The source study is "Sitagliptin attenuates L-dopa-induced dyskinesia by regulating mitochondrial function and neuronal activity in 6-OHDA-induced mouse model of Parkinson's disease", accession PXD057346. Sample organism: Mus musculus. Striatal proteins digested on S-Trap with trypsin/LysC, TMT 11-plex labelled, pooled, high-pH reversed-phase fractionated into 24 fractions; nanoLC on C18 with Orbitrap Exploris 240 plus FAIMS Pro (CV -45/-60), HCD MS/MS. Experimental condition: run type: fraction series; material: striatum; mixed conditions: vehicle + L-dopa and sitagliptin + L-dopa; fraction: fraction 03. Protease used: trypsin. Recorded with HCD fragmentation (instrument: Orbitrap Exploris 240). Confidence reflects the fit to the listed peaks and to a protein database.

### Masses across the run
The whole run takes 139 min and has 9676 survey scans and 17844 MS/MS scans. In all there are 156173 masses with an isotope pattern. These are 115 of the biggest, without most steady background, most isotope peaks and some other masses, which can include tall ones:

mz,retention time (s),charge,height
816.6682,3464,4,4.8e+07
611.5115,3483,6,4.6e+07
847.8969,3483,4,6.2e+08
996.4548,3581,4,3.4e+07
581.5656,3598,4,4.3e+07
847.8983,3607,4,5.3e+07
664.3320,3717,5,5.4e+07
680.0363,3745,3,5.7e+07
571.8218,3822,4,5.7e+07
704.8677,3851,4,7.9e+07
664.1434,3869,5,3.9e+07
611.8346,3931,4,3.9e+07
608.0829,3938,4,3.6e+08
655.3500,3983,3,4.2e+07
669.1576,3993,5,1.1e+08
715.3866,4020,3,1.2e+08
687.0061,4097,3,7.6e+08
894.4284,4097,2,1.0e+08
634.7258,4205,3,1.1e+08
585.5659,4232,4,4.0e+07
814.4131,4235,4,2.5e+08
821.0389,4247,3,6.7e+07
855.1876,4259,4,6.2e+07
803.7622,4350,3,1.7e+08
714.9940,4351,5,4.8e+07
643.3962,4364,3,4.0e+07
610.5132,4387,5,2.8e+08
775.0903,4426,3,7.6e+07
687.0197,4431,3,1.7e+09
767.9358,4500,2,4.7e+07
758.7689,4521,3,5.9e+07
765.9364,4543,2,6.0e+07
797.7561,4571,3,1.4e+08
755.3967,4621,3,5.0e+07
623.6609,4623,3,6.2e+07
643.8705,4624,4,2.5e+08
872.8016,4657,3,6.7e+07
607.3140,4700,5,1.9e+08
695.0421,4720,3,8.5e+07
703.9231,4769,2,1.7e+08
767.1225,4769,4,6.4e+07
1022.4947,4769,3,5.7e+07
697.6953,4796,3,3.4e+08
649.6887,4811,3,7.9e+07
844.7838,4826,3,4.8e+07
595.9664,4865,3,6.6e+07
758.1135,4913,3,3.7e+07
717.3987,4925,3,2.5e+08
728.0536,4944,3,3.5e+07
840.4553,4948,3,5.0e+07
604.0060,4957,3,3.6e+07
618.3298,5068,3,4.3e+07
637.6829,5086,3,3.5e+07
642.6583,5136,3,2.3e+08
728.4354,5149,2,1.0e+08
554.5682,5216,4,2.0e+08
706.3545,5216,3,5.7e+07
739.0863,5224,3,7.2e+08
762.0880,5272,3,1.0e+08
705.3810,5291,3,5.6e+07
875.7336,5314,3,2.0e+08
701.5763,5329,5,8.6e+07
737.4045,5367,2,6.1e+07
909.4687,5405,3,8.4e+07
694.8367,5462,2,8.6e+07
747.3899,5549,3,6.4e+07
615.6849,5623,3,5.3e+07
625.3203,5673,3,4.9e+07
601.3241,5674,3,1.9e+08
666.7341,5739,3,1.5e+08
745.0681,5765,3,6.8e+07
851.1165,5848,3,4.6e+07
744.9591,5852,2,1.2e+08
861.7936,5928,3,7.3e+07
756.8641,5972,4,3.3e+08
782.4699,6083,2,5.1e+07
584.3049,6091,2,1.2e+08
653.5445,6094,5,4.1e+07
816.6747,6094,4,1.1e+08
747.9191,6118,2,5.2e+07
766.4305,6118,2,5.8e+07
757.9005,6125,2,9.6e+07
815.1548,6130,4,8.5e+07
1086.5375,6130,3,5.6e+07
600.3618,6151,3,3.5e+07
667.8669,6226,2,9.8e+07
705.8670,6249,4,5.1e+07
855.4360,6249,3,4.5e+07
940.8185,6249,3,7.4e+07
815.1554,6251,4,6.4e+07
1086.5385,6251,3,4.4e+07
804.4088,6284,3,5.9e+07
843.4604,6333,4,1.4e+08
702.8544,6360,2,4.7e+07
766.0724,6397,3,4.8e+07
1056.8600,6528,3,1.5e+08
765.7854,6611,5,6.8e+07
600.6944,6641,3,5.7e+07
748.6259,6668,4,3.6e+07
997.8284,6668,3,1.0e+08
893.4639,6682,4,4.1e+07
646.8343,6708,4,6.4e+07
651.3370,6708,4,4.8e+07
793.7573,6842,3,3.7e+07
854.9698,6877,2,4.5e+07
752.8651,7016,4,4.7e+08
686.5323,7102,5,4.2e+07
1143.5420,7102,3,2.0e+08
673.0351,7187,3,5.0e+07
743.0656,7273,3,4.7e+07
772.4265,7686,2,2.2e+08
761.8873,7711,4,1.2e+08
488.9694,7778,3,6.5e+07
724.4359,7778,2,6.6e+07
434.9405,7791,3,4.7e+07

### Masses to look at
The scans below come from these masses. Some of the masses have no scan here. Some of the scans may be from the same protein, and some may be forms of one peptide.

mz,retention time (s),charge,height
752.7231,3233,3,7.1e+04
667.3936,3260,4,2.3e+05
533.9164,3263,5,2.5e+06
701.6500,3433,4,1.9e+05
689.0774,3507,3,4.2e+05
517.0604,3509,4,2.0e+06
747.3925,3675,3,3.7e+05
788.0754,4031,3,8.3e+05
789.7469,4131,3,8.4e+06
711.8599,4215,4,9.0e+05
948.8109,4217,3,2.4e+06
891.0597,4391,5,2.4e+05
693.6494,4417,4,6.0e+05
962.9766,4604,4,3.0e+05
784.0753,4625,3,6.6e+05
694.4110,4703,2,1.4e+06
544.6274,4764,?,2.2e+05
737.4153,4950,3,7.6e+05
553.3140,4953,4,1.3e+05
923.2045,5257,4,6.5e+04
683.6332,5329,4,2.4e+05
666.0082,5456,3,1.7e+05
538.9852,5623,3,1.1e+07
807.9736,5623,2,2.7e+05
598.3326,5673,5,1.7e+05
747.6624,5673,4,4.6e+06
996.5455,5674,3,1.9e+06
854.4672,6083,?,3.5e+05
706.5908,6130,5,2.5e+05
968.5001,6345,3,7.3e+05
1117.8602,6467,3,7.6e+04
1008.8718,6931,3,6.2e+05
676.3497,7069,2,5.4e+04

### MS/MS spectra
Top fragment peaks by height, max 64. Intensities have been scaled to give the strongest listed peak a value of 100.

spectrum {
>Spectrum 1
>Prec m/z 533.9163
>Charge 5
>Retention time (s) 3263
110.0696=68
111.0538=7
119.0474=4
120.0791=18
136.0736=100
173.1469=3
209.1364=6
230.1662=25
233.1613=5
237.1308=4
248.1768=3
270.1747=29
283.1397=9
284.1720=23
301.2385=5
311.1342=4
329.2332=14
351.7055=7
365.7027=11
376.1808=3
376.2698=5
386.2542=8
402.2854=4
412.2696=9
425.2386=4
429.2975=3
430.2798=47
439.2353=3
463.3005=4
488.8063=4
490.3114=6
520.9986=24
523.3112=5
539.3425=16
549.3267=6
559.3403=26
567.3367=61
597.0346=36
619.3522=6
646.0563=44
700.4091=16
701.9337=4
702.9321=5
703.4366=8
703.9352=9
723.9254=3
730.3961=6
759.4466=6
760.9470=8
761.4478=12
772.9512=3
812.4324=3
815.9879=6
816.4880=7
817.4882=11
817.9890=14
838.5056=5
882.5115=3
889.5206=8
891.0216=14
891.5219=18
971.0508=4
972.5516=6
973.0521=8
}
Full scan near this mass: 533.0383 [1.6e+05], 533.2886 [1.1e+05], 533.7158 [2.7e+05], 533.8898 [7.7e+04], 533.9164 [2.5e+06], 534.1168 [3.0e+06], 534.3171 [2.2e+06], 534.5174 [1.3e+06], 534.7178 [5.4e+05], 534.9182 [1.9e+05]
ID: (+229.16)-VTHYFIDLNK(+229.16)K(+229.16)ENK(+229.16)
Confidence: confident
Other candidates: -
Peaks accounted for:
  376.27 y1
  490.31 y2
  619.35 y3
  488.81 y4 2+
  521.00 y7 3+
  838.51 y8 2+
  559.34 y8 3+
  597.03 y9 3+
  646.06 y10 3+
  700.41 y11 3+
  329.23 b1
  430.28 b2
  567.34 b3
  284.17 b3 2+
  730.40 b4
  365.70 b4 2+
  439.24 b5 2+
  412.27 b2-H2O
  549.33 b3-H2O
  301.24 a1
  402.29 a2
  539.34 a3
  283.14 int(YF-CO)
  311.13 int(YF)
  376.18 int(FID)
  110.07 immonium H
  120.08 immonium F
  136.07 immonium Y
  230.17 intact tag

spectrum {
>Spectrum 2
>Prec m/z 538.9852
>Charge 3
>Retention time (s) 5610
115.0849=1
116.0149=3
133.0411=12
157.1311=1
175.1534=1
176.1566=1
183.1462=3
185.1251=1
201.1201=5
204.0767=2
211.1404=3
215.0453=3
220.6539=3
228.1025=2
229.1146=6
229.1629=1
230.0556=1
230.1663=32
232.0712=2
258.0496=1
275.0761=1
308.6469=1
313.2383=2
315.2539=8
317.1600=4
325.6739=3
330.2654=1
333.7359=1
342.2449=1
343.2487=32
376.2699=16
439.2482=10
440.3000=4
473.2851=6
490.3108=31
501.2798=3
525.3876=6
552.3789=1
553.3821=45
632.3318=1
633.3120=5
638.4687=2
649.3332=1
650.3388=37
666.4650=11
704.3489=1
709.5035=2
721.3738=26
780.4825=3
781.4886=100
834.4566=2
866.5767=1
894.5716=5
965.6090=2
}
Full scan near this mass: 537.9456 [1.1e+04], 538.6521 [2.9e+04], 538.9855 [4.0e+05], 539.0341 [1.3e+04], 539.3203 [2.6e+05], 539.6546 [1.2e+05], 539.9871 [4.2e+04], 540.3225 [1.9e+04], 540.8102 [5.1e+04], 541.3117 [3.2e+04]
ID: (+229.16)-LPLLDIAC(+57.02)NK(+229.16)
Confidence: confident
Other candidates: -
Peaks accounted for:
  376.27 y1
  490.31 y2
  650.34 y3
  325.67 y3 2+
  721.37 y4
  834.46 y5
  343.25 b1
  440.30 b2
  553.38 b3
  666.47 b4
  781.49 b5
  894.57 b6
  965.61 b7
  473.29 y2-NH3
  632.33 y3-H2O
  633.31 y3-NH3
  317.16 y3-NH3 2+
  704.35 y4-NH3
  315.25 a1
  525.39 a3
  638.47 a4
  866.58 a6
  157.13 int(IA-CO)
  183.15 int(PL-CO)
  185.13 int(IA)
  201.12 int(LD-CO)
  204.08 int(AC(+57.02)-CO)
  211.14 int(PL)
  229.11 int(LD)
  232.07 int(AC(+57.02))
  275.08 int(C(+57.02)N)
  439.25 int(PLLD)
  133.04 immonium C(cam)
  230.17 intact tag

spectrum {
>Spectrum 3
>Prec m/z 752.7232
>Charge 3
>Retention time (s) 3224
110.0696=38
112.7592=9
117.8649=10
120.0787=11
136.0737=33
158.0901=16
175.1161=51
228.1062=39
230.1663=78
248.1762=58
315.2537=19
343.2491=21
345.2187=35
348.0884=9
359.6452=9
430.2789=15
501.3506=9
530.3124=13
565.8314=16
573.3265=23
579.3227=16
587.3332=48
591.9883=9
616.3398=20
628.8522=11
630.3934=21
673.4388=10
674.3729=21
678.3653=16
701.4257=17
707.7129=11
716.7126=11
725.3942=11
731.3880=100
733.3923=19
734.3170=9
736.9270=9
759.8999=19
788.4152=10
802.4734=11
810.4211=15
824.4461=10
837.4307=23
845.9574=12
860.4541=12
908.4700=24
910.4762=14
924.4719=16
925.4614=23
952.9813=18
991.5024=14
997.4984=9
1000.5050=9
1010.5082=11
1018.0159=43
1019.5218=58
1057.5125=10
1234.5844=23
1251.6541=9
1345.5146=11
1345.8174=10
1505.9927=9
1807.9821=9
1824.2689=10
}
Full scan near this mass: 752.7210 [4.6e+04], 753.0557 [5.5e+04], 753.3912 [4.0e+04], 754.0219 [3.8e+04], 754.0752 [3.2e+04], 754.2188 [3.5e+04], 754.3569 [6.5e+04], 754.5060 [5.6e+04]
ID: (+229.16)-LSVTATRENM(+15.99)AYTVEGIR
Confidence: confident
Other candidates: -
Peaks accounted for:
  175.12 y1
  345.22 y3
  573.33 y5
  674.37 y6
  837.43 y7
  908.47 y8
  343.25 b1
  430.28 b2
  630.39 b4
  701.43 b5
  802.47 b6
  158.09 y1-NH3
  991.50 y9-CH4SO
  1234.58 y11-CH4SO
  315.25 a1
  501.35 a3
  673.44 a5
  731.39 precursor-CH4SO 3+
  136.07 immonium Y
  230.17 intact tag

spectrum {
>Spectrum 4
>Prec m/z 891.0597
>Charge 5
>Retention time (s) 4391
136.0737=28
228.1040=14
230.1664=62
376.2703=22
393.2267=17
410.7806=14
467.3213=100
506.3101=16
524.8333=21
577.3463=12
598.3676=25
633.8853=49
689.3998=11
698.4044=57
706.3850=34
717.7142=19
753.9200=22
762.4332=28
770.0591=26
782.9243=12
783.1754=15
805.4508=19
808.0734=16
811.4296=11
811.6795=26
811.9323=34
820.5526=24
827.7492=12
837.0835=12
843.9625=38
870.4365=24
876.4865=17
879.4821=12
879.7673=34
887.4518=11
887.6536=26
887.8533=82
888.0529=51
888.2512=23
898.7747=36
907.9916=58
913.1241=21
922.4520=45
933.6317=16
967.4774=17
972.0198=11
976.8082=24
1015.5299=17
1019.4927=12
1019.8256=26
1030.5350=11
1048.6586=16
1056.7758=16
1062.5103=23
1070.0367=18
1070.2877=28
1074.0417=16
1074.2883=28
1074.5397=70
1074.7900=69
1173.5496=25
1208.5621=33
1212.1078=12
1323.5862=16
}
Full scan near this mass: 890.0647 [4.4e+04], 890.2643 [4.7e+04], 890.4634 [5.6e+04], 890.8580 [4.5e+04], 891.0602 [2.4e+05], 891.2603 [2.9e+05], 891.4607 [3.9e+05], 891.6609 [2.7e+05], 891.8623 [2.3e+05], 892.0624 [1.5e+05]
ID: (+229.16)-LYM(+15.99)YITSRPDRTASETQWLQLEQEAVRALTVMLHR
Confidence: possible
Other candidates: -
Peaks accounted for:
  598.37 y10 2+
  633.89 y11 2+
  698.40 y12 2+
  762.43 y13 2+
  506.31 b2
  1030.54 b6
  1015.53 b15 2+
  1062.51 b24 3+
  689.40 y12-H2O 2+
  753.92 y13-NH3 2+
  887.45 precursor-H2O 5+
  887.65 precursor-NH3 5+
  136.07 immonium Y
  887.85 precursor-NH3 5+ iso1
  888.05 precursor-NH3 5+ iso2
  888.25 precursor-NH3 5+ iso3

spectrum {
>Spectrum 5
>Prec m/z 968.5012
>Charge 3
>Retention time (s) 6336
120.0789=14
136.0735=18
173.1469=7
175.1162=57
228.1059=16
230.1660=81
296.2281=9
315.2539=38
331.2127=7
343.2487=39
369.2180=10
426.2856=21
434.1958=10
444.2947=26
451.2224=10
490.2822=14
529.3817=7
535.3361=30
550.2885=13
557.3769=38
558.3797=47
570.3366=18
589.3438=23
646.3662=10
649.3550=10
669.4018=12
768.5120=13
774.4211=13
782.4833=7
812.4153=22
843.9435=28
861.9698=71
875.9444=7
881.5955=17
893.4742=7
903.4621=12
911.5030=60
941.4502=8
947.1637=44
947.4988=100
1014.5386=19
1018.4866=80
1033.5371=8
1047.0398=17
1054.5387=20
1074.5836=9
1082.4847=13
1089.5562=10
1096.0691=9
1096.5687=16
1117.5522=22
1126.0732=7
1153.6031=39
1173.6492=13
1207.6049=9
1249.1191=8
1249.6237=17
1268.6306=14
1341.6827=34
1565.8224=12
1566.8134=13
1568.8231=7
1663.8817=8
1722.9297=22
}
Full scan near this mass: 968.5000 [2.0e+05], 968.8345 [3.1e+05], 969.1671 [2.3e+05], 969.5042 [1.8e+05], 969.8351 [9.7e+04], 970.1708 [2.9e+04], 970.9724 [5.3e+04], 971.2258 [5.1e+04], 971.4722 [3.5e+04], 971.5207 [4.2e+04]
ID: (+229.16)-LM(+15.99)YGQEDVPK(+229.16)DVLEYVVFER
Confidence: confident
Other candidates: -
Peaks accounted for:
  175.12 y1
  451.22 y3
  550.29 y4
  649.36 y5
  812.42 y6
  941.45 y7
  1054.54 y8
  1153.60 y9
  1268.63 y10
  1722.93 y12
  861.97 y12 2+
  911.50 y13 2+
  1033.54 y15 2+
  1126.07 y17 2+
  1207.60 y18 2+
  343.25 b1
  490.28 b2
  1082.48 b7
  875.94 b11 2+
  434.20 y3-NH3
  1117.55 y17-NH3 2+
  426.29 b2-CH4SO
  589.34 b3-CH4SO
  646.37 b4-CH4SO
  774.42 b5-CH4SO
  903.46 b6-CH4SO
  1018.49 b7-CH4SO
  315.25 a1
  947.16 precursor-CH4SO 3+
  570.34 int(PK(+229.16)D)
  669.40 int(DVPK(+229.16))
  782.48 int(PK(+229.16)DVL)
  120.08 immonium F
  136.07 immonium Y
  230.17 intact tag
  947.50 precursor-CH4SO 3+ iso1

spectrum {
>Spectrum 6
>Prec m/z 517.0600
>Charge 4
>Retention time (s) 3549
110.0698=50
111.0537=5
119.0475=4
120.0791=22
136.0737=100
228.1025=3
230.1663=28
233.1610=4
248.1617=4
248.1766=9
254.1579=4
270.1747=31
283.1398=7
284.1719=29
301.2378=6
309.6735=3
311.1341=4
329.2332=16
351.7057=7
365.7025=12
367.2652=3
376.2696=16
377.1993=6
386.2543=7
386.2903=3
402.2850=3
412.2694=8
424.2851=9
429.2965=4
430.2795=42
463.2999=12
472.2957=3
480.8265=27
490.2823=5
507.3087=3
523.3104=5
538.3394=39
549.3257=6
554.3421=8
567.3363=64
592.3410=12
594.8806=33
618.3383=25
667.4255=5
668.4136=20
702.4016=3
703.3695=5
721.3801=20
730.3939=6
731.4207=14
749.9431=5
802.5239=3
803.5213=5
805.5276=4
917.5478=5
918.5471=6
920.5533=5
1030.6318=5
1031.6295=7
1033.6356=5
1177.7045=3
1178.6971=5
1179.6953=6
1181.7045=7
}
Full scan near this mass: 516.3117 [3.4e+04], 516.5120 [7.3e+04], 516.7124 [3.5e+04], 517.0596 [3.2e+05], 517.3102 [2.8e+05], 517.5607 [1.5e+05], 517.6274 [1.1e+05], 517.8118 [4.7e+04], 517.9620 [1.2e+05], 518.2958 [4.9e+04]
Relative to scan 1, the neutral mass is about 600.33 Da lighter. The peaks in common include that scan's b1, b2, b3, b3 2+, b4, b4 2+ and y1. Moved by the same mass, divided by the ion's charge: that scan's y8 2+ to 538.34 (y5 2+ here).
ID: (+229.16)-VTHYFIDLNK(+229.16)K(+229.16)
Confidence: confident
Other candidates: -
Peaks accounted for:
  376.27 y1
  367.27 y2 2+
  424.29 y3 2+
  480.83 y4 2+
  538.34 y5 2+
  594.88 y6 2+
  668.41 y7 2+
  749.94 y8 2+
  329.23 b1
  430.28 b2
  567.34 b3
  284.17 b3 2+
  730.39 b4
  365.70 b4 2+
  412.27 b2-H2O
  549.33 b3-H2O
  301.24 a1
  402.29 a2
  702.40 a4
  283.14 int(YF-CO)
  311.13 int(YF)
  110.07 immonium H
  120.08 immonium F
  136.07 immonium Y
  230.17 intact tag

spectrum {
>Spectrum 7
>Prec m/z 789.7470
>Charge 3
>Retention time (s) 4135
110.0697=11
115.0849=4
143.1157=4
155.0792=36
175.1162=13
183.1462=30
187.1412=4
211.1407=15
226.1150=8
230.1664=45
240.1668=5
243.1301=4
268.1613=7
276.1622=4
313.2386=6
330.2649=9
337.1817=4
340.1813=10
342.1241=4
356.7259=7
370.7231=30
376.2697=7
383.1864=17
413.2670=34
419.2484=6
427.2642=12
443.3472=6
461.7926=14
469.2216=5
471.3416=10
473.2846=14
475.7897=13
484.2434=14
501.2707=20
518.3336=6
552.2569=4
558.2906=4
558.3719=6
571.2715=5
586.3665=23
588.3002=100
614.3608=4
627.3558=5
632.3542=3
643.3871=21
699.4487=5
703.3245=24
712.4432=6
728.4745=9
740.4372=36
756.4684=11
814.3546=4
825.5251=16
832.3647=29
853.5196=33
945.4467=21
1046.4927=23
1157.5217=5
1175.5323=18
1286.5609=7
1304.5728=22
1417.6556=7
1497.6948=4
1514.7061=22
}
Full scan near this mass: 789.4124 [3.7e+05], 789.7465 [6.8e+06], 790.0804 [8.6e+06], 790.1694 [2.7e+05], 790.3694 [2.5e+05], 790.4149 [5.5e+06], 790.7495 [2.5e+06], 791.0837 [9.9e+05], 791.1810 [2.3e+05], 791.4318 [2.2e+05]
ID: PGIDK(+229.16)LPIEETLEDSPQTR
Confidence: confident
Other candidates: -
Peaks accounted for:
  175.12 y1
  276.16 y2
  501.27 y4
  588.30 y5
  703.32 y6
  832.36 y7
  945.45 y8
  1046.49 y9
  1175.53 y10
  1304.57 y11
  1417.66 y12
  1514.71 y13
  155.08 b2
  268.16 b3
  383.19 b4
  740.44 b5
  370.72 b5 2+
  853.52 b6
  427.26 b6 2+
  475.79 b7 2+
  484.24 y4-NH3
  571.27 y5-NH3
  814.35 y7-H2O
  1157.52 y10-H2O
  1286.56 y11-H2O
  240.17 a3
  712.44 a5
  825.53 a6
  183.15 int(LP-CO)
  211.14 int(LP)
  226.12 int(PQ)
  243.13 int(IE)
  340.18 int(PIE)
  443.35 int(K(+229.16)L-CO)
  469.22 int(PIEE)
  471.34 int(K(+229.16)L)
  473.28 int(DK(+229.16))
  586.37 int(IDK(+229.16))
  643.39 int(GIDK(+229.16))
  699.45 int(IDK(+229.16)L)
  230.17 intact tag

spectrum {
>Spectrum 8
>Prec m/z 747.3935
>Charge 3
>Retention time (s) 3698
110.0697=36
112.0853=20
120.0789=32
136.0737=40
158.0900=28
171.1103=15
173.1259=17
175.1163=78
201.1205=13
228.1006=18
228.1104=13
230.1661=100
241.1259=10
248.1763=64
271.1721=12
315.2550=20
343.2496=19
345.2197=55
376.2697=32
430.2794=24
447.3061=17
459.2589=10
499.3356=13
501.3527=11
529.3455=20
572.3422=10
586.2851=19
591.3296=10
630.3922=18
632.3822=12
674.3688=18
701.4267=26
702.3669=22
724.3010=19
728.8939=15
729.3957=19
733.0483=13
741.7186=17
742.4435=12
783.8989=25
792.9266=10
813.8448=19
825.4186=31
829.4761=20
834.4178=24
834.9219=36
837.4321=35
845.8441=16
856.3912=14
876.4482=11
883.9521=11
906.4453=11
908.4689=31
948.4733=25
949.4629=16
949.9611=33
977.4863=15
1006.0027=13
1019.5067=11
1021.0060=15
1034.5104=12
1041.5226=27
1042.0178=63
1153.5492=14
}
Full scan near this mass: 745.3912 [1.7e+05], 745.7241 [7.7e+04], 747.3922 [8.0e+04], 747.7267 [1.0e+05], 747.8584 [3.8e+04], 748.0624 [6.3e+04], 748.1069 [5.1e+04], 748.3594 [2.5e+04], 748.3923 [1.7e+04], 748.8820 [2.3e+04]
Against scan 3, the neutral mass is about 15.99 Da lighter. Shared peaks include that scan's b2, b4, b5, y1, y3, y6, y7 and y8.
ID: (+229.16)-LSVTATRENMAYTVEGIR
Confidence: confident
Other candidates: -
Peaks accounted for:
  175.12 y1
  345.22 y3
  674.37 y6
  837.43 y7
  908.47 y8
  1153.55 y10
  949.46 y17 2+
  343.25 b1
  430.28 b2
  529.35 b3
  630.39 b4
  701.43 b5
  702.37 b11 2+
  783.90 b12 2+
  834.42 b13 2+
  883.95 b14 2+
  948.47 b15 2+
  158.09 y1-NH3
  271.17 y2-NH3
  825.42 b13-H2O 2+
  315.26 a1
  501.35 a3
  741.72 precursor-NH3 3+
  112.09 immonium R-NH3
  136.07 immonium Y
  230.17 intact tag
  834.92 b13 2+ iso1
  949.96 y17 2+ iso1

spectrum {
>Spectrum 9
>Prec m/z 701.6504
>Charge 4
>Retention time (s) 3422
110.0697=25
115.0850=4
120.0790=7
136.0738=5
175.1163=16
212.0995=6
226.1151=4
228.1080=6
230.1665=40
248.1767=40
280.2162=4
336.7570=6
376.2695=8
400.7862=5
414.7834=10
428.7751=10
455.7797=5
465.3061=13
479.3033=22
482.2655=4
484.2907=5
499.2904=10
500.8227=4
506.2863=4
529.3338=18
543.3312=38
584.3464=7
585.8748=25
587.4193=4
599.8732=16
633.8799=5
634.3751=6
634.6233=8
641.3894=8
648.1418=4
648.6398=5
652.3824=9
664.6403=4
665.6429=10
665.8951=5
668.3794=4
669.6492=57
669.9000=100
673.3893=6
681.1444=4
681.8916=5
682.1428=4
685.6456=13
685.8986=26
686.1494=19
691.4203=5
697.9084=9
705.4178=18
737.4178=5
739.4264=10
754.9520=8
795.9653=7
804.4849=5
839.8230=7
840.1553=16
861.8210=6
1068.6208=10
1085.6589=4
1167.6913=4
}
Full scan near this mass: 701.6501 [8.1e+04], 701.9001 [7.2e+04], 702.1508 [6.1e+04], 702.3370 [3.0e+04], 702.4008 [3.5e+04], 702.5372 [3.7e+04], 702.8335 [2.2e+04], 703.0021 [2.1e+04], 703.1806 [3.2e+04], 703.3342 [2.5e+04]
ID: (+229.16)-K(+229.16)LQEQLM(+15.99)GAVVM(+15.99)EK(+229.16)PNIR
Confidence: confident
Other candidates: -
Peaks accounted for:
  175.12 y1
  499.29 y4
  428.78 y5 2+
  587.42 b1
  414.78 b3 2+
  479.30 b4 2+
  1085.66 b5
  543.33 b5 2+
  599.87 b6 2+
  673.39 b7 2+
  737.42 b9 2+
  482.27 y4-NH3
  484.29 y6-H2O 2+
  1167.69 y8-CH4SO
  1068.62 b5-NH3
  685.65 precursor-CH4SO 4+
  230.17 intact tag
  685.90 precursor-CH4SO 4+ iso1
  686.15 precursor-CH4SO 4+ iso2

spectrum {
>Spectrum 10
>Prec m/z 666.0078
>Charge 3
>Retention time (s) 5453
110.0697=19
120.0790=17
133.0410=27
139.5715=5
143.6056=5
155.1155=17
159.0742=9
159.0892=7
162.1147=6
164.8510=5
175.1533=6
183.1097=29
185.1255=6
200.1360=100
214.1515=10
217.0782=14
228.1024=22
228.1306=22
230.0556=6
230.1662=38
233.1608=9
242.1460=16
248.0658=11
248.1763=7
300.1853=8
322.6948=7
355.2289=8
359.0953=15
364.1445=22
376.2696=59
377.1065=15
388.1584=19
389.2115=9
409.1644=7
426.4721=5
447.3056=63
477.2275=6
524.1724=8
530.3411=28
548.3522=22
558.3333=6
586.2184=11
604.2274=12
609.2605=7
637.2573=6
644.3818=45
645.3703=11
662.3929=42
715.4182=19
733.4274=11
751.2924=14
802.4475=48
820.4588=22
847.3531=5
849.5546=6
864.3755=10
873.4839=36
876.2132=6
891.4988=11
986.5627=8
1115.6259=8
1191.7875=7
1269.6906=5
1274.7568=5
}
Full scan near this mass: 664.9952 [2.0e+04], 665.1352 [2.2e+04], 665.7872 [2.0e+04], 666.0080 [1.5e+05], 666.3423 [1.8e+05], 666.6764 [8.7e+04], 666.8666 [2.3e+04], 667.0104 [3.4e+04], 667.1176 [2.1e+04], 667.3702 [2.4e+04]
ID: NLC(+57.02)SEFLQLASANTAK(+229.16)
Confidence: confident
Other candidates: -
Peaks accounted for:
  376.27 y1
  447.31 y2
  548.35 y3
  662.39 y4
  733.43 y5
  820.46 y6
  891.50 y7
  228.13 b2
  388.16 b3
  604.23 b5
  751.29 b6
  864.38 b7
  530.34 y3-H2O
  644.38 y4-H2O
  645.37 y4-NH3
  322.69 y4-H2O 2+
  715.42 y5-H2O
  802.45 y6-H2O
  873.48 y7-H2O
  986.56 y8-H2O
  586.22 b5-H2O
  847.35 b7-NH3
  200.14 a2
  159.07 int(AS)
  185.13 int(LA)
  214.15 int(LQ-CO)
  217.08 int(SE)
  230.06 int(C(+57.02)S-H2O)
  242.15 int(LQ)
  248.07 int(C(+57.02)S)
  355.23 int(LQL)
  359.10 int(C(+57.02)SE-H2O)
  364.14 int(SEF)
  377.11 int(C(+57.02)SE)
  389.21 int(FLQ)
  477.23 int(SEFL)
  524.17 int(C(+57.02)SEF)
  120.08 immonium F
  133.04 immonium C(cam)
  230.17 intact tag

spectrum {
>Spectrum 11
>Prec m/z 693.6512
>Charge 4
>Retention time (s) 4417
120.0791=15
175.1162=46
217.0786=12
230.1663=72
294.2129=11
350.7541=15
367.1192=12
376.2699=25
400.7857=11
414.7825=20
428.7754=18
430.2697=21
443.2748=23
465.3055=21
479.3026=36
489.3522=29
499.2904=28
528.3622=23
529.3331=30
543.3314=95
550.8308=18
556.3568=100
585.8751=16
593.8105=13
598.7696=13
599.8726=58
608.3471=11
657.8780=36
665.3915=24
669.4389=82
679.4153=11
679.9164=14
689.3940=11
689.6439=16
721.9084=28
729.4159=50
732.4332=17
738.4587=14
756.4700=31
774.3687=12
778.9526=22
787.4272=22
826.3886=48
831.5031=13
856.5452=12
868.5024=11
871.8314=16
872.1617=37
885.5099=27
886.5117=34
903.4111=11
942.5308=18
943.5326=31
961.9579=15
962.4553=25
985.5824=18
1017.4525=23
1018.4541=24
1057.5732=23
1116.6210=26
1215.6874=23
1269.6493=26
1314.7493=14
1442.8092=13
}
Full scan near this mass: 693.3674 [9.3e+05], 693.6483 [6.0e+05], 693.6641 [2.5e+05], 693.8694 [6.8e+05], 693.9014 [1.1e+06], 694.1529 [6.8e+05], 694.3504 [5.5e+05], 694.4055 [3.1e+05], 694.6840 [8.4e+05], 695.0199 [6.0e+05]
Relative to scan 9, the neutral mass is about 32.00 Da lighter. The peaks in common include scan 9's b3 2+, b4 2+, b5 2+, b6 2+, y1, y4 and y5 2+.
ID: (+229.16)-K(+229.16)LQEQLMGAVVMEK(+229.16)PNIR
Confidence: confident
Other candidates: -
Peaks accounted for:
  175.12 y1
  499.29 y4
  856.55 y5
  428.78 y5 2+
  985.58 y6
  1116.62 y7
  1215.69 y8
  608.35 y8 2+
  1314.75 y9
  657.88 y9 2+
  1442.81 y11
  721.91 y11 2+
  787.43 y12 2+
  294.21 b1 2+
  350.75 b2 2+
  414.78 b3 2+
  479.30 b4 2+
  543.33 b5 2+
  599.87 b6 2+
  665.39 b7 2+
  729.42 b9 2+
  778.95 b10 2+
  689.39 precursor-NH3 4+
  230.17 intact tag
  689.64 precursor-NH3 4+ iso1

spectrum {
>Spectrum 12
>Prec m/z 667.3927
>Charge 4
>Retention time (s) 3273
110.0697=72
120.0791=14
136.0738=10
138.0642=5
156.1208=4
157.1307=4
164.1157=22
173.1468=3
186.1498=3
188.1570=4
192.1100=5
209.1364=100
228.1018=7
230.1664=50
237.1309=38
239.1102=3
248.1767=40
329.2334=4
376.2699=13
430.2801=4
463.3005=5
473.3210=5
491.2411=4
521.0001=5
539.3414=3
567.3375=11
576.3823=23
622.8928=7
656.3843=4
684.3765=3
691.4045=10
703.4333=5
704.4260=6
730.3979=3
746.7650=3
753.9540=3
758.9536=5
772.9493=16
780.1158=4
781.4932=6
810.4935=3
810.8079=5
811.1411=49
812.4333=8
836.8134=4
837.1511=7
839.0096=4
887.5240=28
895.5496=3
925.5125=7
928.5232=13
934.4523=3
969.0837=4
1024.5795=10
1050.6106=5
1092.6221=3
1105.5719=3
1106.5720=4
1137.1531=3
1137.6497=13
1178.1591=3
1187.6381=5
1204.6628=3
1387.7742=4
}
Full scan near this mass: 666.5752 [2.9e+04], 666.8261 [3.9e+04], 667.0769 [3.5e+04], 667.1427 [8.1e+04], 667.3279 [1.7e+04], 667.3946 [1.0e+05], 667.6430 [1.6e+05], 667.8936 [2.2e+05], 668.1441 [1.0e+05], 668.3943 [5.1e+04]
ID: (+229.16)-VTHYFIDLN(+0.98)K(+229.16)K(+229.16)ENK(+229.16)
Confidence: unlikely
Other candidates: (+229.16)-VTHYFIDLNK(+229.16)K(+229.16)EN(+0.98)K(+229.16) [unlikely]; (+229.16)-VTHYFIDLNK(+229.16)K(+229.16)ENK(+229.16) as its M+1 isotope [unlikely]
Peaks accounted for under the best match:
  376.27 y1
  781.49 y7 2+
  839.01 y8 2+
  895.55 y9 2+
  969.08 y10 2+
  1050.61 y11 2+
  780.12 y13 3+
  329.23 b1
  430.28 b2
  567.34 b3
  730.40 b4
  1105.57 b7
  1024.58 b11 2+
  1137.15 b13-H2O 2+
  1137.65 b13-NH3 2+
  539.34 a3
  110.07 immonium H
  120.08 immonium F
  136.07 immonium Y
  230.17 intact tag

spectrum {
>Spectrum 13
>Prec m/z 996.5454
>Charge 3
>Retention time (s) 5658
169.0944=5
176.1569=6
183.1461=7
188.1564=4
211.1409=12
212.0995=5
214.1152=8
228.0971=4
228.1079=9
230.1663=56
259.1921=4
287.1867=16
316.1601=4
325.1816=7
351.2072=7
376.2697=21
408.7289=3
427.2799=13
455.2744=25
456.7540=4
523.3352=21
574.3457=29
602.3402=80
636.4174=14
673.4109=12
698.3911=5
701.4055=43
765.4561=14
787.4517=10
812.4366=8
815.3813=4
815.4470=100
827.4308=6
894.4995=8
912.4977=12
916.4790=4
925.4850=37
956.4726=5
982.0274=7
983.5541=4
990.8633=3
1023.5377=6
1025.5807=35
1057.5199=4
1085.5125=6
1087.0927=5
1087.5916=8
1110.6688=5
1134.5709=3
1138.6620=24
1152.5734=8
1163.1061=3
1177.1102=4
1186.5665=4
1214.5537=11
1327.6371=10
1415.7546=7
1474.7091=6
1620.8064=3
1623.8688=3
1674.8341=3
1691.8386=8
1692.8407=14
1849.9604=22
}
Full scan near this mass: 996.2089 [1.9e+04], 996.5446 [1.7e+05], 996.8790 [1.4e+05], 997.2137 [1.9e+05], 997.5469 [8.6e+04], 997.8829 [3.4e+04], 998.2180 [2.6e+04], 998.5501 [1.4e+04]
ID: (+229.16)-GPAFVNPLIPENK(+229.16)EEEELFK(+229.16)
Confidence: confident
Other candidates: -
Peaks accounted for:
  376.27 y1
  523.34 y2
  636.42 y3
  765.46 y4
  894.50 y5
  1023.54 y6
  1152.57 y7
  1623.87 y9
  812.44 y9 2+
  1849.96 y11
  925.49 y11 2+
  982.03 y12 2+
  1087.09 y14 2+
  287.19 b1
  455.27 b3
  602.34 b4
  701.41 b5
  815.45 b6
  912.50 b7
  1025.58 b8
  1138.66 b9
  1134.57 y7-H2O
  916.48 y11-H2O 2+
  259.19 a1
  427.28 a3
  574.35 a4
  673.41 a5
  787.45 a6
  1110.67 a9
  990.86 precursor-NH3 3+
  169.09 int(PA)
  183.15 int(PL-CO)
  211.14 int(PL)
  212.10 int(NP)
  214.12 int(VN)
  316.16 int(PAF)
  325.18 int(NPL)
  698.39 int(PENK(+229.16))
  827.43 int(PENK(+229.16)E)
  956.47 int(PENK(+229.16)EE)
  230.17 intact tag
  1087.59 y14 2+ iso1

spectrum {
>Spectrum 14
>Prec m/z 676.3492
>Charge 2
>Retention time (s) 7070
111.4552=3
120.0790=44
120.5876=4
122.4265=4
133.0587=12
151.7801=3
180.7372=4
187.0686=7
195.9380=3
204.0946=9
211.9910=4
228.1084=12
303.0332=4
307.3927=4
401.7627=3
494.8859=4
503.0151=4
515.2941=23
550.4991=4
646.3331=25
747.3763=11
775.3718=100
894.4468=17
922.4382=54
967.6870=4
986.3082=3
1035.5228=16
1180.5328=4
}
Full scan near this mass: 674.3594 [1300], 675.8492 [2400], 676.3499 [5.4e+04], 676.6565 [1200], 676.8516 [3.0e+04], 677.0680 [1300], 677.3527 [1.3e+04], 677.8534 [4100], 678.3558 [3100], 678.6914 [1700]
ID: (+229.16)-EGVMEFLLAN
Confidence: confident
Other candidates: -
Peaks accounted for:
  133.06 y1
  204.09 y2
  515.29 b3
  646.33 b4
  775.37 b5
  922.44 b6
  1035.52 b7
  187.07 y2-NH3
  747.38 a5
  894.45 a6
  120.08 immonium F

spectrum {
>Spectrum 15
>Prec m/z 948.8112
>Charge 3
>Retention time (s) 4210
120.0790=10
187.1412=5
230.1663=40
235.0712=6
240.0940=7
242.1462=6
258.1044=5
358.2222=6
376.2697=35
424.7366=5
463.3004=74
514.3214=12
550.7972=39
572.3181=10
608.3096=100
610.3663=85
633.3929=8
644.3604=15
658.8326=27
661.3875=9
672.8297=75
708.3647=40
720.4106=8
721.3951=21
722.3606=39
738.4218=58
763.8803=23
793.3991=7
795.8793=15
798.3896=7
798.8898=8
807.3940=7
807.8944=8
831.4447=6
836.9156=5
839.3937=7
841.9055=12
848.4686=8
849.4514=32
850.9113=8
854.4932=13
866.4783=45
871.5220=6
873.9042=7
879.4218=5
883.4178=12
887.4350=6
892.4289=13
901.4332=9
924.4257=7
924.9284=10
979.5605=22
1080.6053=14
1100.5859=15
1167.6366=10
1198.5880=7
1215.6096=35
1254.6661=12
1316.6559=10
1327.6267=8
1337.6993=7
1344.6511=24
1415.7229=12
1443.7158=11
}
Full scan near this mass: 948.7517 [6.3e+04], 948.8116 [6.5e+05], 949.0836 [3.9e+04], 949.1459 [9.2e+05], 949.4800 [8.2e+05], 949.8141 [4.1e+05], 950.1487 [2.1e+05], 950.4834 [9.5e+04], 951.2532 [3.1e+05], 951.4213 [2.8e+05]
ID: (+229.16)-QRFPLGGDDEVM(+15.99)SSTLQQFSK(+229.16)
Confidence: confident
Other candidates: -
Peaks accounted for:
  376.27 y1
  463.30 y2
  610.37 y3
  738.42 y4
  866.48 y5
  979.56 y6
  1080.61 y7
  1167.64 y8
  1254.67 y9
  358.22 b1
  514.32 b2
  661.39 b3
  871.52 b5
  1100.59 b8
  550.80 b8 2+
  1215.61 b9
  608.31 b9 2+
  1344.65 b10
  672.83 b10 2+
  1443.72 b11
  722.36 b11 2+
  795.88 b12 2+
  839.39 b13 2+
  720.41 y4-H2O
  721.40 y4-NH3
  848.47 y5-H2O
  849.45 y5-NH3
  424.74 y5-H2O 2+
  1337.70 y10-CH4SO
  644.36 b3-NH3
  854.49 b5-NH3
  1198.59 b9-NH3
  1327.63 b10-NH3
  873.90 b14-H2O 2+
  924.43 b15-H2O 2+
  633.39 a3
  1316.66 a10
  1415.72 a11
  235.07 int(M(+15.99)S)
  242.15 int(LQ)
  120.08 immonium F
  230.17 intact tag
  924.93 b15-H2O 2+ iso1

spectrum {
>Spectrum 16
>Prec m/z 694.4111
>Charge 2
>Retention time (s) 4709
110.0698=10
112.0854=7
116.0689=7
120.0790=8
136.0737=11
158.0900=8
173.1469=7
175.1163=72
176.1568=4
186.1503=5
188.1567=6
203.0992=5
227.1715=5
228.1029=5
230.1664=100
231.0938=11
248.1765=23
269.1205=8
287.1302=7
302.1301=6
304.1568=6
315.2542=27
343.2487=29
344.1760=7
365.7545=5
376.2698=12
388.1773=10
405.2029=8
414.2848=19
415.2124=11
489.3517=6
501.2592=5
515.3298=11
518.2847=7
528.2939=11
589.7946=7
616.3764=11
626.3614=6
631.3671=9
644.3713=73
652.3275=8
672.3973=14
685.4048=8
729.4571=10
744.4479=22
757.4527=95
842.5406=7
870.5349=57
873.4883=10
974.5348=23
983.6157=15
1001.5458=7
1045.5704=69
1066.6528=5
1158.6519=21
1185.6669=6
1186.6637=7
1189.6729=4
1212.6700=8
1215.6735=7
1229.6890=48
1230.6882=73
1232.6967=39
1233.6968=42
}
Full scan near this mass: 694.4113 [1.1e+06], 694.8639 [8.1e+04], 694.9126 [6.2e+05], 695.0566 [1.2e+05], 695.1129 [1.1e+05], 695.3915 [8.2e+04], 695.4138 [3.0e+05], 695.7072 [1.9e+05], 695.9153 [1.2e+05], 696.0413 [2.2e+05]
ID: (+229.16)-IATELLLTER
Confidence: confident
Other candidates: -
Peaks accounted for:
  175.12 y1
  304.16 y2
  405.20 y3
  518.28 y4
  631.37 y5
  744.45 y6
  873.49 y7
  974.53 y8
  1045.57 y9
  343.25 b1
  414.28 b2
  515.33 b3
  644.37 b4
  757.45 b5
  870.53 b6
  983.62 b7
  158.09 y1-NH3
  287.13 y2-NH3
  388.18 y3-NH3
  501.26 y4-NH3
  626.36 b4-H2O
  1066.65 b8-H2O
  315.25 a1
  616.38 a4
  729.46 a5
  842.54 a6
  685.40 precursor-H2O 2+
  203.10 int(TE-CO)
  227.17 int(LL)
  231.09 int(TE)
  302.13 int(ATE)
  344.18 int(TEL)
  415.21 int(ATEL)
  112.09 immonium R-NH3
  230.17 intact tag

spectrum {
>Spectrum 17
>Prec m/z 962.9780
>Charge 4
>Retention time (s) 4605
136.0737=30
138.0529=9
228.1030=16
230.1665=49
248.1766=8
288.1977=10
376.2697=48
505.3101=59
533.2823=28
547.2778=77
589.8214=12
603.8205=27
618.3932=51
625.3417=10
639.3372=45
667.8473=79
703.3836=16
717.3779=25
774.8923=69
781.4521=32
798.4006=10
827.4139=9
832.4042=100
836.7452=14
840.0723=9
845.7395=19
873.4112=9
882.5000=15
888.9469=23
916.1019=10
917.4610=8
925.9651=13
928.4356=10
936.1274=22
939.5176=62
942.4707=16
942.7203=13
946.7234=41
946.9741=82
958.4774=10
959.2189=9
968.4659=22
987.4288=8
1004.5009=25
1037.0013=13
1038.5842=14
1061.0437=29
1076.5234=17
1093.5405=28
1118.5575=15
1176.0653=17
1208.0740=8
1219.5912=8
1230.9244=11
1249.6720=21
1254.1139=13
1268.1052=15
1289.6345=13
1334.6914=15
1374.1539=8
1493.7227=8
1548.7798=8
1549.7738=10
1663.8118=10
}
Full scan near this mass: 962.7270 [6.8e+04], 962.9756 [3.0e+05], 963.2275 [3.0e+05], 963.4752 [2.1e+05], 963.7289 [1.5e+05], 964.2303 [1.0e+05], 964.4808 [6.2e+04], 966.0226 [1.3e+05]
ID: (+229.16)-C(+57.02)IRFASEIAGVDDLGTTGRGNDM(+15.99)QVGTYIEK(+229.16) as its M+1 isotope
Confidence: confident
Other candidates: -
Peaks accounted for:
  376.27 y1
  505.31 y2
  618.39 y3
  781.45 y4
  882.50 y5
  939.52 y6
  1038.58 y7
  1208.07 y20 2+
  1093.54 b7
  547.28 b7 2+
  603.82 b8 2+
  639.34 b9 2+
  1334.69 b10
  667.85 b10 2+
  717.38 b11 2+
  1548.78 b12
  774.89 b12 2+
  1663.81 b13
  832.40 b13 2+
  888.95 b14 2+
  917.46 b15 2+
  1268.11 b22 2+
  845.74 b22 3+
  1249.67 y9-CH4SO
  1176.07 y20-CH4SO 2+
  1076.52 b7-NH3
  946.72 precursor-CH4SO 4+
  136.07 immonium Y
  230.17 intact tag
  946.97 precursor-CH4SO 4+ iso1
  1549.77 b12 iso1

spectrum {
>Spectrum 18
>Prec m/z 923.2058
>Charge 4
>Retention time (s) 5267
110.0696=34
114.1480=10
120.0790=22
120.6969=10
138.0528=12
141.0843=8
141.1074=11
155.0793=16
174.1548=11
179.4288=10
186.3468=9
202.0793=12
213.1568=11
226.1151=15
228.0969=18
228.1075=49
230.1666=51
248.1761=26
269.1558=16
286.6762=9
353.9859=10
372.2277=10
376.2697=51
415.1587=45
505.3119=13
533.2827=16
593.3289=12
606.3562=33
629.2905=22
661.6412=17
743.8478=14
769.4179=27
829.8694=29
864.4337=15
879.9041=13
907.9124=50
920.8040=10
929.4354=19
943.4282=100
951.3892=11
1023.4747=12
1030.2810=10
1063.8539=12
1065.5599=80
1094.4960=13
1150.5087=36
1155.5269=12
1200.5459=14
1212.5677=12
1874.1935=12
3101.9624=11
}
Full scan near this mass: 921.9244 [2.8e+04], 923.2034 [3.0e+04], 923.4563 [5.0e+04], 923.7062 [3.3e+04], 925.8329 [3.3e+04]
ID: (+229.16)-DC(+57.02)FIVYQGHHGDVGAPMADVILPGAAYTEK(+229.16)
Confidence: probable
Other candidates: -
Peaks accounted for:
  376.27 y1
  505.31 y2
  606.36 y3
  769.42 y4
  1065.56 y8
  533.28 y8 2+
  864.43 b5
  1212.57 b8
  743.85 b10 2+
  829.87 b12 2+
  907.91 b14 2+
  943.43 b15 2+
  629.29 b15 3+
  661.64 b16 3+
  1150.51 b19 2+
  155.08 int(PG)
  213.16 int(IV)
  226.12 int(GAP)
  415.16 int(PMAD)
  110.07 immonium H
  120.08 immonium F
  230.17 intact tag

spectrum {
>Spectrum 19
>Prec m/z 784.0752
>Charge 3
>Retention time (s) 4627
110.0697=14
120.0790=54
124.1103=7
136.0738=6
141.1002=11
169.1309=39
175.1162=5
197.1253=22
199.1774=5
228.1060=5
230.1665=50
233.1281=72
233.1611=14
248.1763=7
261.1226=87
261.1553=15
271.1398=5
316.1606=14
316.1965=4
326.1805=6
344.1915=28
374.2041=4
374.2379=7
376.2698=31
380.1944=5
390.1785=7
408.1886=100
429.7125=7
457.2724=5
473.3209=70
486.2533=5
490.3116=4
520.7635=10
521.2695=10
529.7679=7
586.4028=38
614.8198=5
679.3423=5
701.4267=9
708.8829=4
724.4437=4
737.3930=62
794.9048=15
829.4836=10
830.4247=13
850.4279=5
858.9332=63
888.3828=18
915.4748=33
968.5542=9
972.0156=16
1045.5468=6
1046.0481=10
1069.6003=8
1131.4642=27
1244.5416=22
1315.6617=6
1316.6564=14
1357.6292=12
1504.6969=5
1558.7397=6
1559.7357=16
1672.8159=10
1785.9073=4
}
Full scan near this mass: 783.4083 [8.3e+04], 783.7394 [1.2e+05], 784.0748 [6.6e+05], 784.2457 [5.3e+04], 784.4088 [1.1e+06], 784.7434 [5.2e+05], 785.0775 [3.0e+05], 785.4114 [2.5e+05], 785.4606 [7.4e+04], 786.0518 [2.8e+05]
ID: M(+15.99)LFLLGADGGC(+57.02)ITRQDLPK(+229.16)
Confidence: confident
Other candidates: -
Peaks accounted for:
  376.27 y1
  473.32 y2
  586.40 y3
  701.43 y4
  829.48 y5
  708.88 y10 2+
  737.39 y11 2+
  794.90 y12 2+
  830.42 y13 2+
  858.93 y14 2+
  915.47 y15 2+
  972.02 y16 2+
  1045.55 y17 2+
  261.12 b2
  408.19 b3
  521.27 b4
  968.55 y6-NH3
  1069.60 y7-NH3
  850.43 y14-NH3 2+
  197.13 b2-CH4SO
  344.19 b3-CH4SO
  390.18 b3-H2O
  457.27 b4-CH4SO
  1504.70 b14-NH3
  233.13 a2
  380.19 a3
  233.16 int(LF-CO)
  261.16 int(LF)
  374.24 int(LFL)
  120.08 immonium F
  230.17 intact tag
  1046.05 y17 2+ iso1

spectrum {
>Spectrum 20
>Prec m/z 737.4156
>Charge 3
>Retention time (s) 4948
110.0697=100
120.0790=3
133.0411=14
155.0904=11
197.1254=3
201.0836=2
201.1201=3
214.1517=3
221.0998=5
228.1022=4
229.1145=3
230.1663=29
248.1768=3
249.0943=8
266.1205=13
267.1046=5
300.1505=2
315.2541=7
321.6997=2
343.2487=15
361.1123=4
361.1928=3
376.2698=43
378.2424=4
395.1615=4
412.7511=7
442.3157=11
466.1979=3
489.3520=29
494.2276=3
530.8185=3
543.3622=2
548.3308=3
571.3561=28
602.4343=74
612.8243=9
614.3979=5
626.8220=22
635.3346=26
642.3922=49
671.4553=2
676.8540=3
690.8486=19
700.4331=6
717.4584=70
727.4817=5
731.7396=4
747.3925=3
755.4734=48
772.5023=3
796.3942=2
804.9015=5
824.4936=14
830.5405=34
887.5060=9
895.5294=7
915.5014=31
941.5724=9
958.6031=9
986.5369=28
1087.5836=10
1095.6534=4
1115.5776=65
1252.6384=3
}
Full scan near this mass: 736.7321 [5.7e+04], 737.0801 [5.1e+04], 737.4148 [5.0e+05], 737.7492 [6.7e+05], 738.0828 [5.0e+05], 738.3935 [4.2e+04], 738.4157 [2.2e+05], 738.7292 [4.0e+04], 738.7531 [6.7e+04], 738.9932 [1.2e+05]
ID: (+229.16)-LVEALC(+57.02)AEHQIN(+0.98)LIK(+229.16)
Confidence: confident
Other candidates: -
Peaks accounted for:
  376.27 y1
  489.35 y2
  602.43 y3
  717.46 y4
  830.54 y5
  958.60 y6
  1095.65 y7
  548.33 y7 2+
  343.25 b1
  442.32 b2
  571.36 b3
  642.39 b4
  755.47 b5
  915.50 b6
  986.54 b7
  1115.58 b8
  1252.64 b9
  626.82 b9 2+
  690.85 b10 2+
  747.39 b11 2+
  804.90 b12 2+
  700.43 y4-NH3
  941.57 y6-NH3
  796.39 b12-NH3 2+
  315.25 a1
  543.36 a3
  614.40 a4
  727.48 a5
  887.51 a6
  1087.58 a8
  731.74 precursor-NH3 3+
  201.08 int(EA)
  201.12 int(VE-CO)
  229.11 int(VE)
  249.09 int(EH-H2O)
  266.12 int(HQ)
  267.10 int(EH)
  300.15 int(VEA)
  361.11 int(C(+57.02)AE)
  395.16 int(EHQ)
  466.20 int(AEHQ)
  494.23 int(HQIN(+0.98))
  110.07 immonium H
  133.04 immonium C(cam)
  230.17 intact tag

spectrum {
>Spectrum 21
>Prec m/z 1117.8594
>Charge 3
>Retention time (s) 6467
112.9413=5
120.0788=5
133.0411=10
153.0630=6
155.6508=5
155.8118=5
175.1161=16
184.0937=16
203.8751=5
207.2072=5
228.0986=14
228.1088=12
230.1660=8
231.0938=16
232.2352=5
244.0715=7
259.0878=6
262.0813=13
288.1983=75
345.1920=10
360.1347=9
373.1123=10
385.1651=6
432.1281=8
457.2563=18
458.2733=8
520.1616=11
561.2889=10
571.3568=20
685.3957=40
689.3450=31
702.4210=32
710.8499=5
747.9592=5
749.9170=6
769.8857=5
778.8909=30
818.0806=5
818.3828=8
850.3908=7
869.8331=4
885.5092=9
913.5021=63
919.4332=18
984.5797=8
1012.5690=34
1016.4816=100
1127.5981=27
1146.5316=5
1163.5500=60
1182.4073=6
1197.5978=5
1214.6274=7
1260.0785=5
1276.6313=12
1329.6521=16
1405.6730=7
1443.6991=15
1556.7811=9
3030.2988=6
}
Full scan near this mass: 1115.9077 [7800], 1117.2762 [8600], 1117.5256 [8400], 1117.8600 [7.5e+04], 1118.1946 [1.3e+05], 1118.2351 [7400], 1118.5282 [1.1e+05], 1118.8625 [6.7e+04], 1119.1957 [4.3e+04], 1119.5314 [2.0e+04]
ID: (+229.16)-DLLNK(+100.02)VDSDNLC(+57.02)TEEIFPTEGAGTDLR
Confidence: probable
Other candidates: -
Peaks accounted for:
  175.12 y1
  288.20 y2
  561.29 y5
  689.35 y7
  919.43 y9
  1016.48 y10
  1163.55 y11
  1276.63 y12
  1405.67 y13
  818.38 y15 2+
  345.19 b1
  458.27 b2
  571.36 b3
  685.40 b4
  913.50 b5
  457.26 b5 2+
  1012.57 b6
  1127.60 b7
  1214.63 b8
  1329.65 b9
  1443.70 b10
  1556.78 b11
  778.89 b11 2+
  1146.53 y11-NH3
  1197.60 b8-NH3
  769.89 b11-H2O 2+
  850.39 b12-NH3 2+
  885.51 a5
  984.58 a6
  231.09 int(TE)
  244.07 int(C(+57.02)T-H2O)
  259.09 int(EE)
  262.08 int(C(+57.02)T)
  360.13 int(TEE)
  385.17 int(PTEG)
  432.13 int(DSDN)
  520.16 int(C(+57.02)TEE)
  120.08 immonium F
  133.04 immonium C(cam)
  230.17 intact tag

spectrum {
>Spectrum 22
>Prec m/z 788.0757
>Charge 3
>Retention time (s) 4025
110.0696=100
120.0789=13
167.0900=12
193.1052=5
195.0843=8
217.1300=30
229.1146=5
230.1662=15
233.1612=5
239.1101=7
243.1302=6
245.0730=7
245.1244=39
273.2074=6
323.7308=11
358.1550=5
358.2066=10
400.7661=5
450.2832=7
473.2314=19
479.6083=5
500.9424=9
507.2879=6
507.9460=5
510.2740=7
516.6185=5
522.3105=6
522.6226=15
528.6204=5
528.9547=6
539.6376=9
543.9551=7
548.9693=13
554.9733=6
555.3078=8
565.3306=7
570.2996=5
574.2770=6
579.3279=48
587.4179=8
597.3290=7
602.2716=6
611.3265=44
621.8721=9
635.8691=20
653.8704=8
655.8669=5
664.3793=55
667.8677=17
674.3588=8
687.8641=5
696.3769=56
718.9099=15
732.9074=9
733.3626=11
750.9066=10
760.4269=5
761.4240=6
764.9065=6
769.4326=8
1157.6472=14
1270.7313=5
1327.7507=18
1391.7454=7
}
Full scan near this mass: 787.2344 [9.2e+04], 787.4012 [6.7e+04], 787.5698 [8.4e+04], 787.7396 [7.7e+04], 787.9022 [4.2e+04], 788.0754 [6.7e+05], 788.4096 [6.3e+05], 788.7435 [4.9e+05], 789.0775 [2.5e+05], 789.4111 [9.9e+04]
ID: (+229.16)-K(+229.16)SM(+15.99)AASGNLGHTPFLDEL
Confidence: probable
Other candidates: -
Peaks accounted for:
  733.36 y6
  587.42 b1
  611.33 b8 2+
  667.87 b9 2+
  1391.75 b10
  696.38 b10 2+
  764.91 b11 2+
  243.13 y2-H2O
  358.16 y3-H2O
  1157.65 b8-CH4SO
  1270.73 b9-CH4SO
  1327.75 b10-CH4SO
  687.86 b10-NH3 2+
  358.21 int(PFL)
  473.23 int(PFLD)
  602.27 int(PFLDE)
  110.07 immonium H
  120.08 immonium F
  230.17 intact tag

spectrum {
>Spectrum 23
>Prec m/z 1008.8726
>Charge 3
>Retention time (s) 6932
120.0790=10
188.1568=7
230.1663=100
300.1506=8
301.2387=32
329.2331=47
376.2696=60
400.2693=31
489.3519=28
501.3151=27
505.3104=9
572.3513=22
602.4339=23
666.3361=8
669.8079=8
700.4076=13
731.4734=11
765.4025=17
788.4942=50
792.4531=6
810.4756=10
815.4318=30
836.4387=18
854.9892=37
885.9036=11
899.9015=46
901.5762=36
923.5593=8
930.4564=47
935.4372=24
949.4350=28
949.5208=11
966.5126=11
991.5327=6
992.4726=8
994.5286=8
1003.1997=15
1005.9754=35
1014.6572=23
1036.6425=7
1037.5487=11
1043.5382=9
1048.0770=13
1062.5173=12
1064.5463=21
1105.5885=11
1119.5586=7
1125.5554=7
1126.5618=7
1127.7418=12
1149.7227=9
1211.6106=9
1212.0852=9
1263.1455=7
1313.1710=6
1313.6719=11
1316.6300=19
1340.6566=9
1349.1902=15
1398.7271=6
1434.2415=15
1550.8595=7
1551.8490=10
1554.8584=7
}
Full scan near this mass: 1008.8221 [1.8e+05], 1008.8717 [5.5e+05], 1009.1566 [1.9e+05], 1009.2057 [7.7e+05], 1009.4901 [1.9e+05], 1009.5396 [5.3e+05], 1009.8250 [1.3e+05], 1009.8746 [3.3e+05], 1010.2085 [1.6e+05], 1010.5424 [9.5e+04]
ID: unknown

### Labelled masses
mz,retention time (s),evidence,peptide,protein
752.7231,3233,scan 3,(+229.16)-LSVTATRENM(+15.99)AYTVEGIR,Uqcrc2
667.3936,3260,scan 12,(+229.16)-VTHYFIDLN(+0.98)K(+229.16)K(+229.16)ENK(+229.16) (only a guess),"Phyhip, if the peptide is right"
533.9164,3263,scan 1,(+229.16)-VTHYFIDLNK(+229.16)K(+229.16)ENK(+229.16),Phyhip
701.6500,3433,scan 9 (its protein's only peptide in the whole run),(+229.16)-K(+229.16)LQEQLM(+15.99)GAVVM(+15.99)EK(+229.16)PNIR,Vps4a (rests on one peptide)
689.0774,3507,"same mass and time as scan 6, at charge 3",(+229.16)-VTHYFIDLNK(+229.16)K(+229.16),Phyhip
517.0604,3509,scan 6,(+229.16)-VTHYFIDLNK(+229.16)K(+229.16),Phyhip
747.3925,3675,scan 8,(+229.16)-LSVTATRENMAYTVEGIR,Uqcrc2
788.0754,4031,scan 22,(+229.16)-K(+229.16)SM(+15.99)AASGNLGHTPFLDEL,Uqcrc2
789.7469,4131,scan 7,PGIDK(+229.16)LPIEETLEDSPQTR,Appl1
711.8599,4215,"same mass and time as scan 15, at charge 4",(+229.16)-QRFPLGGDDEVM(+15.99)SSTLQQFSK(+229.16),Appl1
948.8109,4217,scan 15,(+229.16)-QRFPLGGDDEVM(+15.99)SSTLQQFSK(+229.16),Appl1
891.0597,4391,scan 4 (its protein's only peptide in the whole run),(+229.16)-LYM(+15.99)YITSRPDRTASETQWLQLEQEAVRALTVMLHR (only a guess),"Atrip, if the peptide is right (rests on one peptide)"
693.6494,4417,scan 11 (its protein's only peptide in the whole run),(+229.16)-K(+229.16)LQEQLMGAVVMEK(+229.16)PNIR,Vps4a (rests on one peptide)
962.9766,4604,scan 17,(+229.16)-C(+57.02)IRFASEIAGVDDLGTTGRGNDM(+15.99)QVGTYIEK(+229.16) as its M+1 isotope,Ndufs1
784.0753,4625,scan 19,M(+15.99)LFLLGADGGC(+57.02)ITRQDLPK(+229.16),Ndufs1
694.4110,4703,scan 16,(+229.16)-IATELLLTER,Fgd4
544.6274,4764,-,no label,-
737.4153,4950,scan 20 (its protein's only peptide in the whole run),(+229.16)-LVEALC(+57.02)AEHQIN(+0.98)LIK(+229.16),Rps12 (rests on one peptide)
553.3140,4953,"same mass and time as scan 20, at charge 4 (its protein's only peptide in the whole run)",(+229.16)-LVEALC(+57.02)AEHQIN(+0.98)LIK(+229.16),Rps12 (rests on one peptide)
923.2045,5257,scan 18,(+229.16)-DC(+57.02)FIVYQGHHGDVGAPMADVILPGAAYTEK(+229.16),Ndufs1
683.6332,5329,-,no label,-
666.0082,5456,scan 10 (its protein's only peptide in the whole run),NLC(+57.02)SEFLQLASANTAK(+229.16),Stambp (rests on one peptide)
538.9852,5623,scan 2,(+229.16)-LPLLDIAC(+57.02)NK(+229.16),Phyhip
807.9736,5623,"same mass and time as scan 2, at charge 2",(+229.16)-LPLLDIAC(+57.02)NK(+229.16),Phyhip
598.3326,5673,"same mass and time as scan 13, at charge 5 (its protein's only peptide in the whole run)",(+229.16)-GPAFVNPLIPENK(+229.16)EEEELFK(+229.16),Acot9 (rests on one peptide)
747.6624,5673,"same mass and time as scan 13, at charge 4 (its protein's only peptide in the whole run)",(+229.16)-GPAFVNPLIPENK(+229.16)EEEELFK(+229.16),Acot9 (rests on one peptide)
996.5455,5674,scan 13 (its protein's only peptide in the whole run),(+229.16)-GPAFVNPLIPENK(+229.16)EEEELFK(+229.16),Acot9 (rests on one peptide)
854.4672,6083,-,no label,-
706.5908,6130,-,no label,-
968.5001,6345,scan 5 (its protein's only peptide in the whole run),(+229.16)-LM(+15.99)YGQEDVPK(+229.16)DVLEYVVFER,Mrpl45 (rests on one peptide)
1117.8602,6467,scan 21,(+229.16)-DLLNK(+100.02)VDSDNLC(+57.02)TEEIFPTEGAGTDLR,Ndufs1
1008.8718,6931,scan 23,no label,-
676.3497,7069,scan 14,(+229.16)-EGVMEFLLAN,Ndufs1

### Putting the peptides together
- Scans 1, 2 and 6: 3 peptides of Phytanoyl-CoA hydroxylase-interacting protein (Phyhip, Q8K0S0). These scans cover residues 34-47 and 254-263 of its 330 residues. Scan 12 may belong here too.
- Scans 3, 8 and 22: 2 peptides of Cytochrome b-c1 complex subunit 2, mitochondrial (Uqcrc2, Q9DB77). These scans cover residues 110-127 and 436-453 of its 453 residues.
- Scans 7 and 15: 2 peptides of DCC-interacting protein 13-alpha (Appl1, Q8K3H0). These scans cover residues 2-20 and 71-91 of its 707 residues.
- Scans 14, 17, 18, 19 and 21: 5 peptides of NADH-ubiquinone oxidoreductase 75 kDa subunit, mitochondrial (Ndufs1, Q91VD9). These scans cover residues 114-123, 182-212, 356-382 and 544-592 of its 727 residues.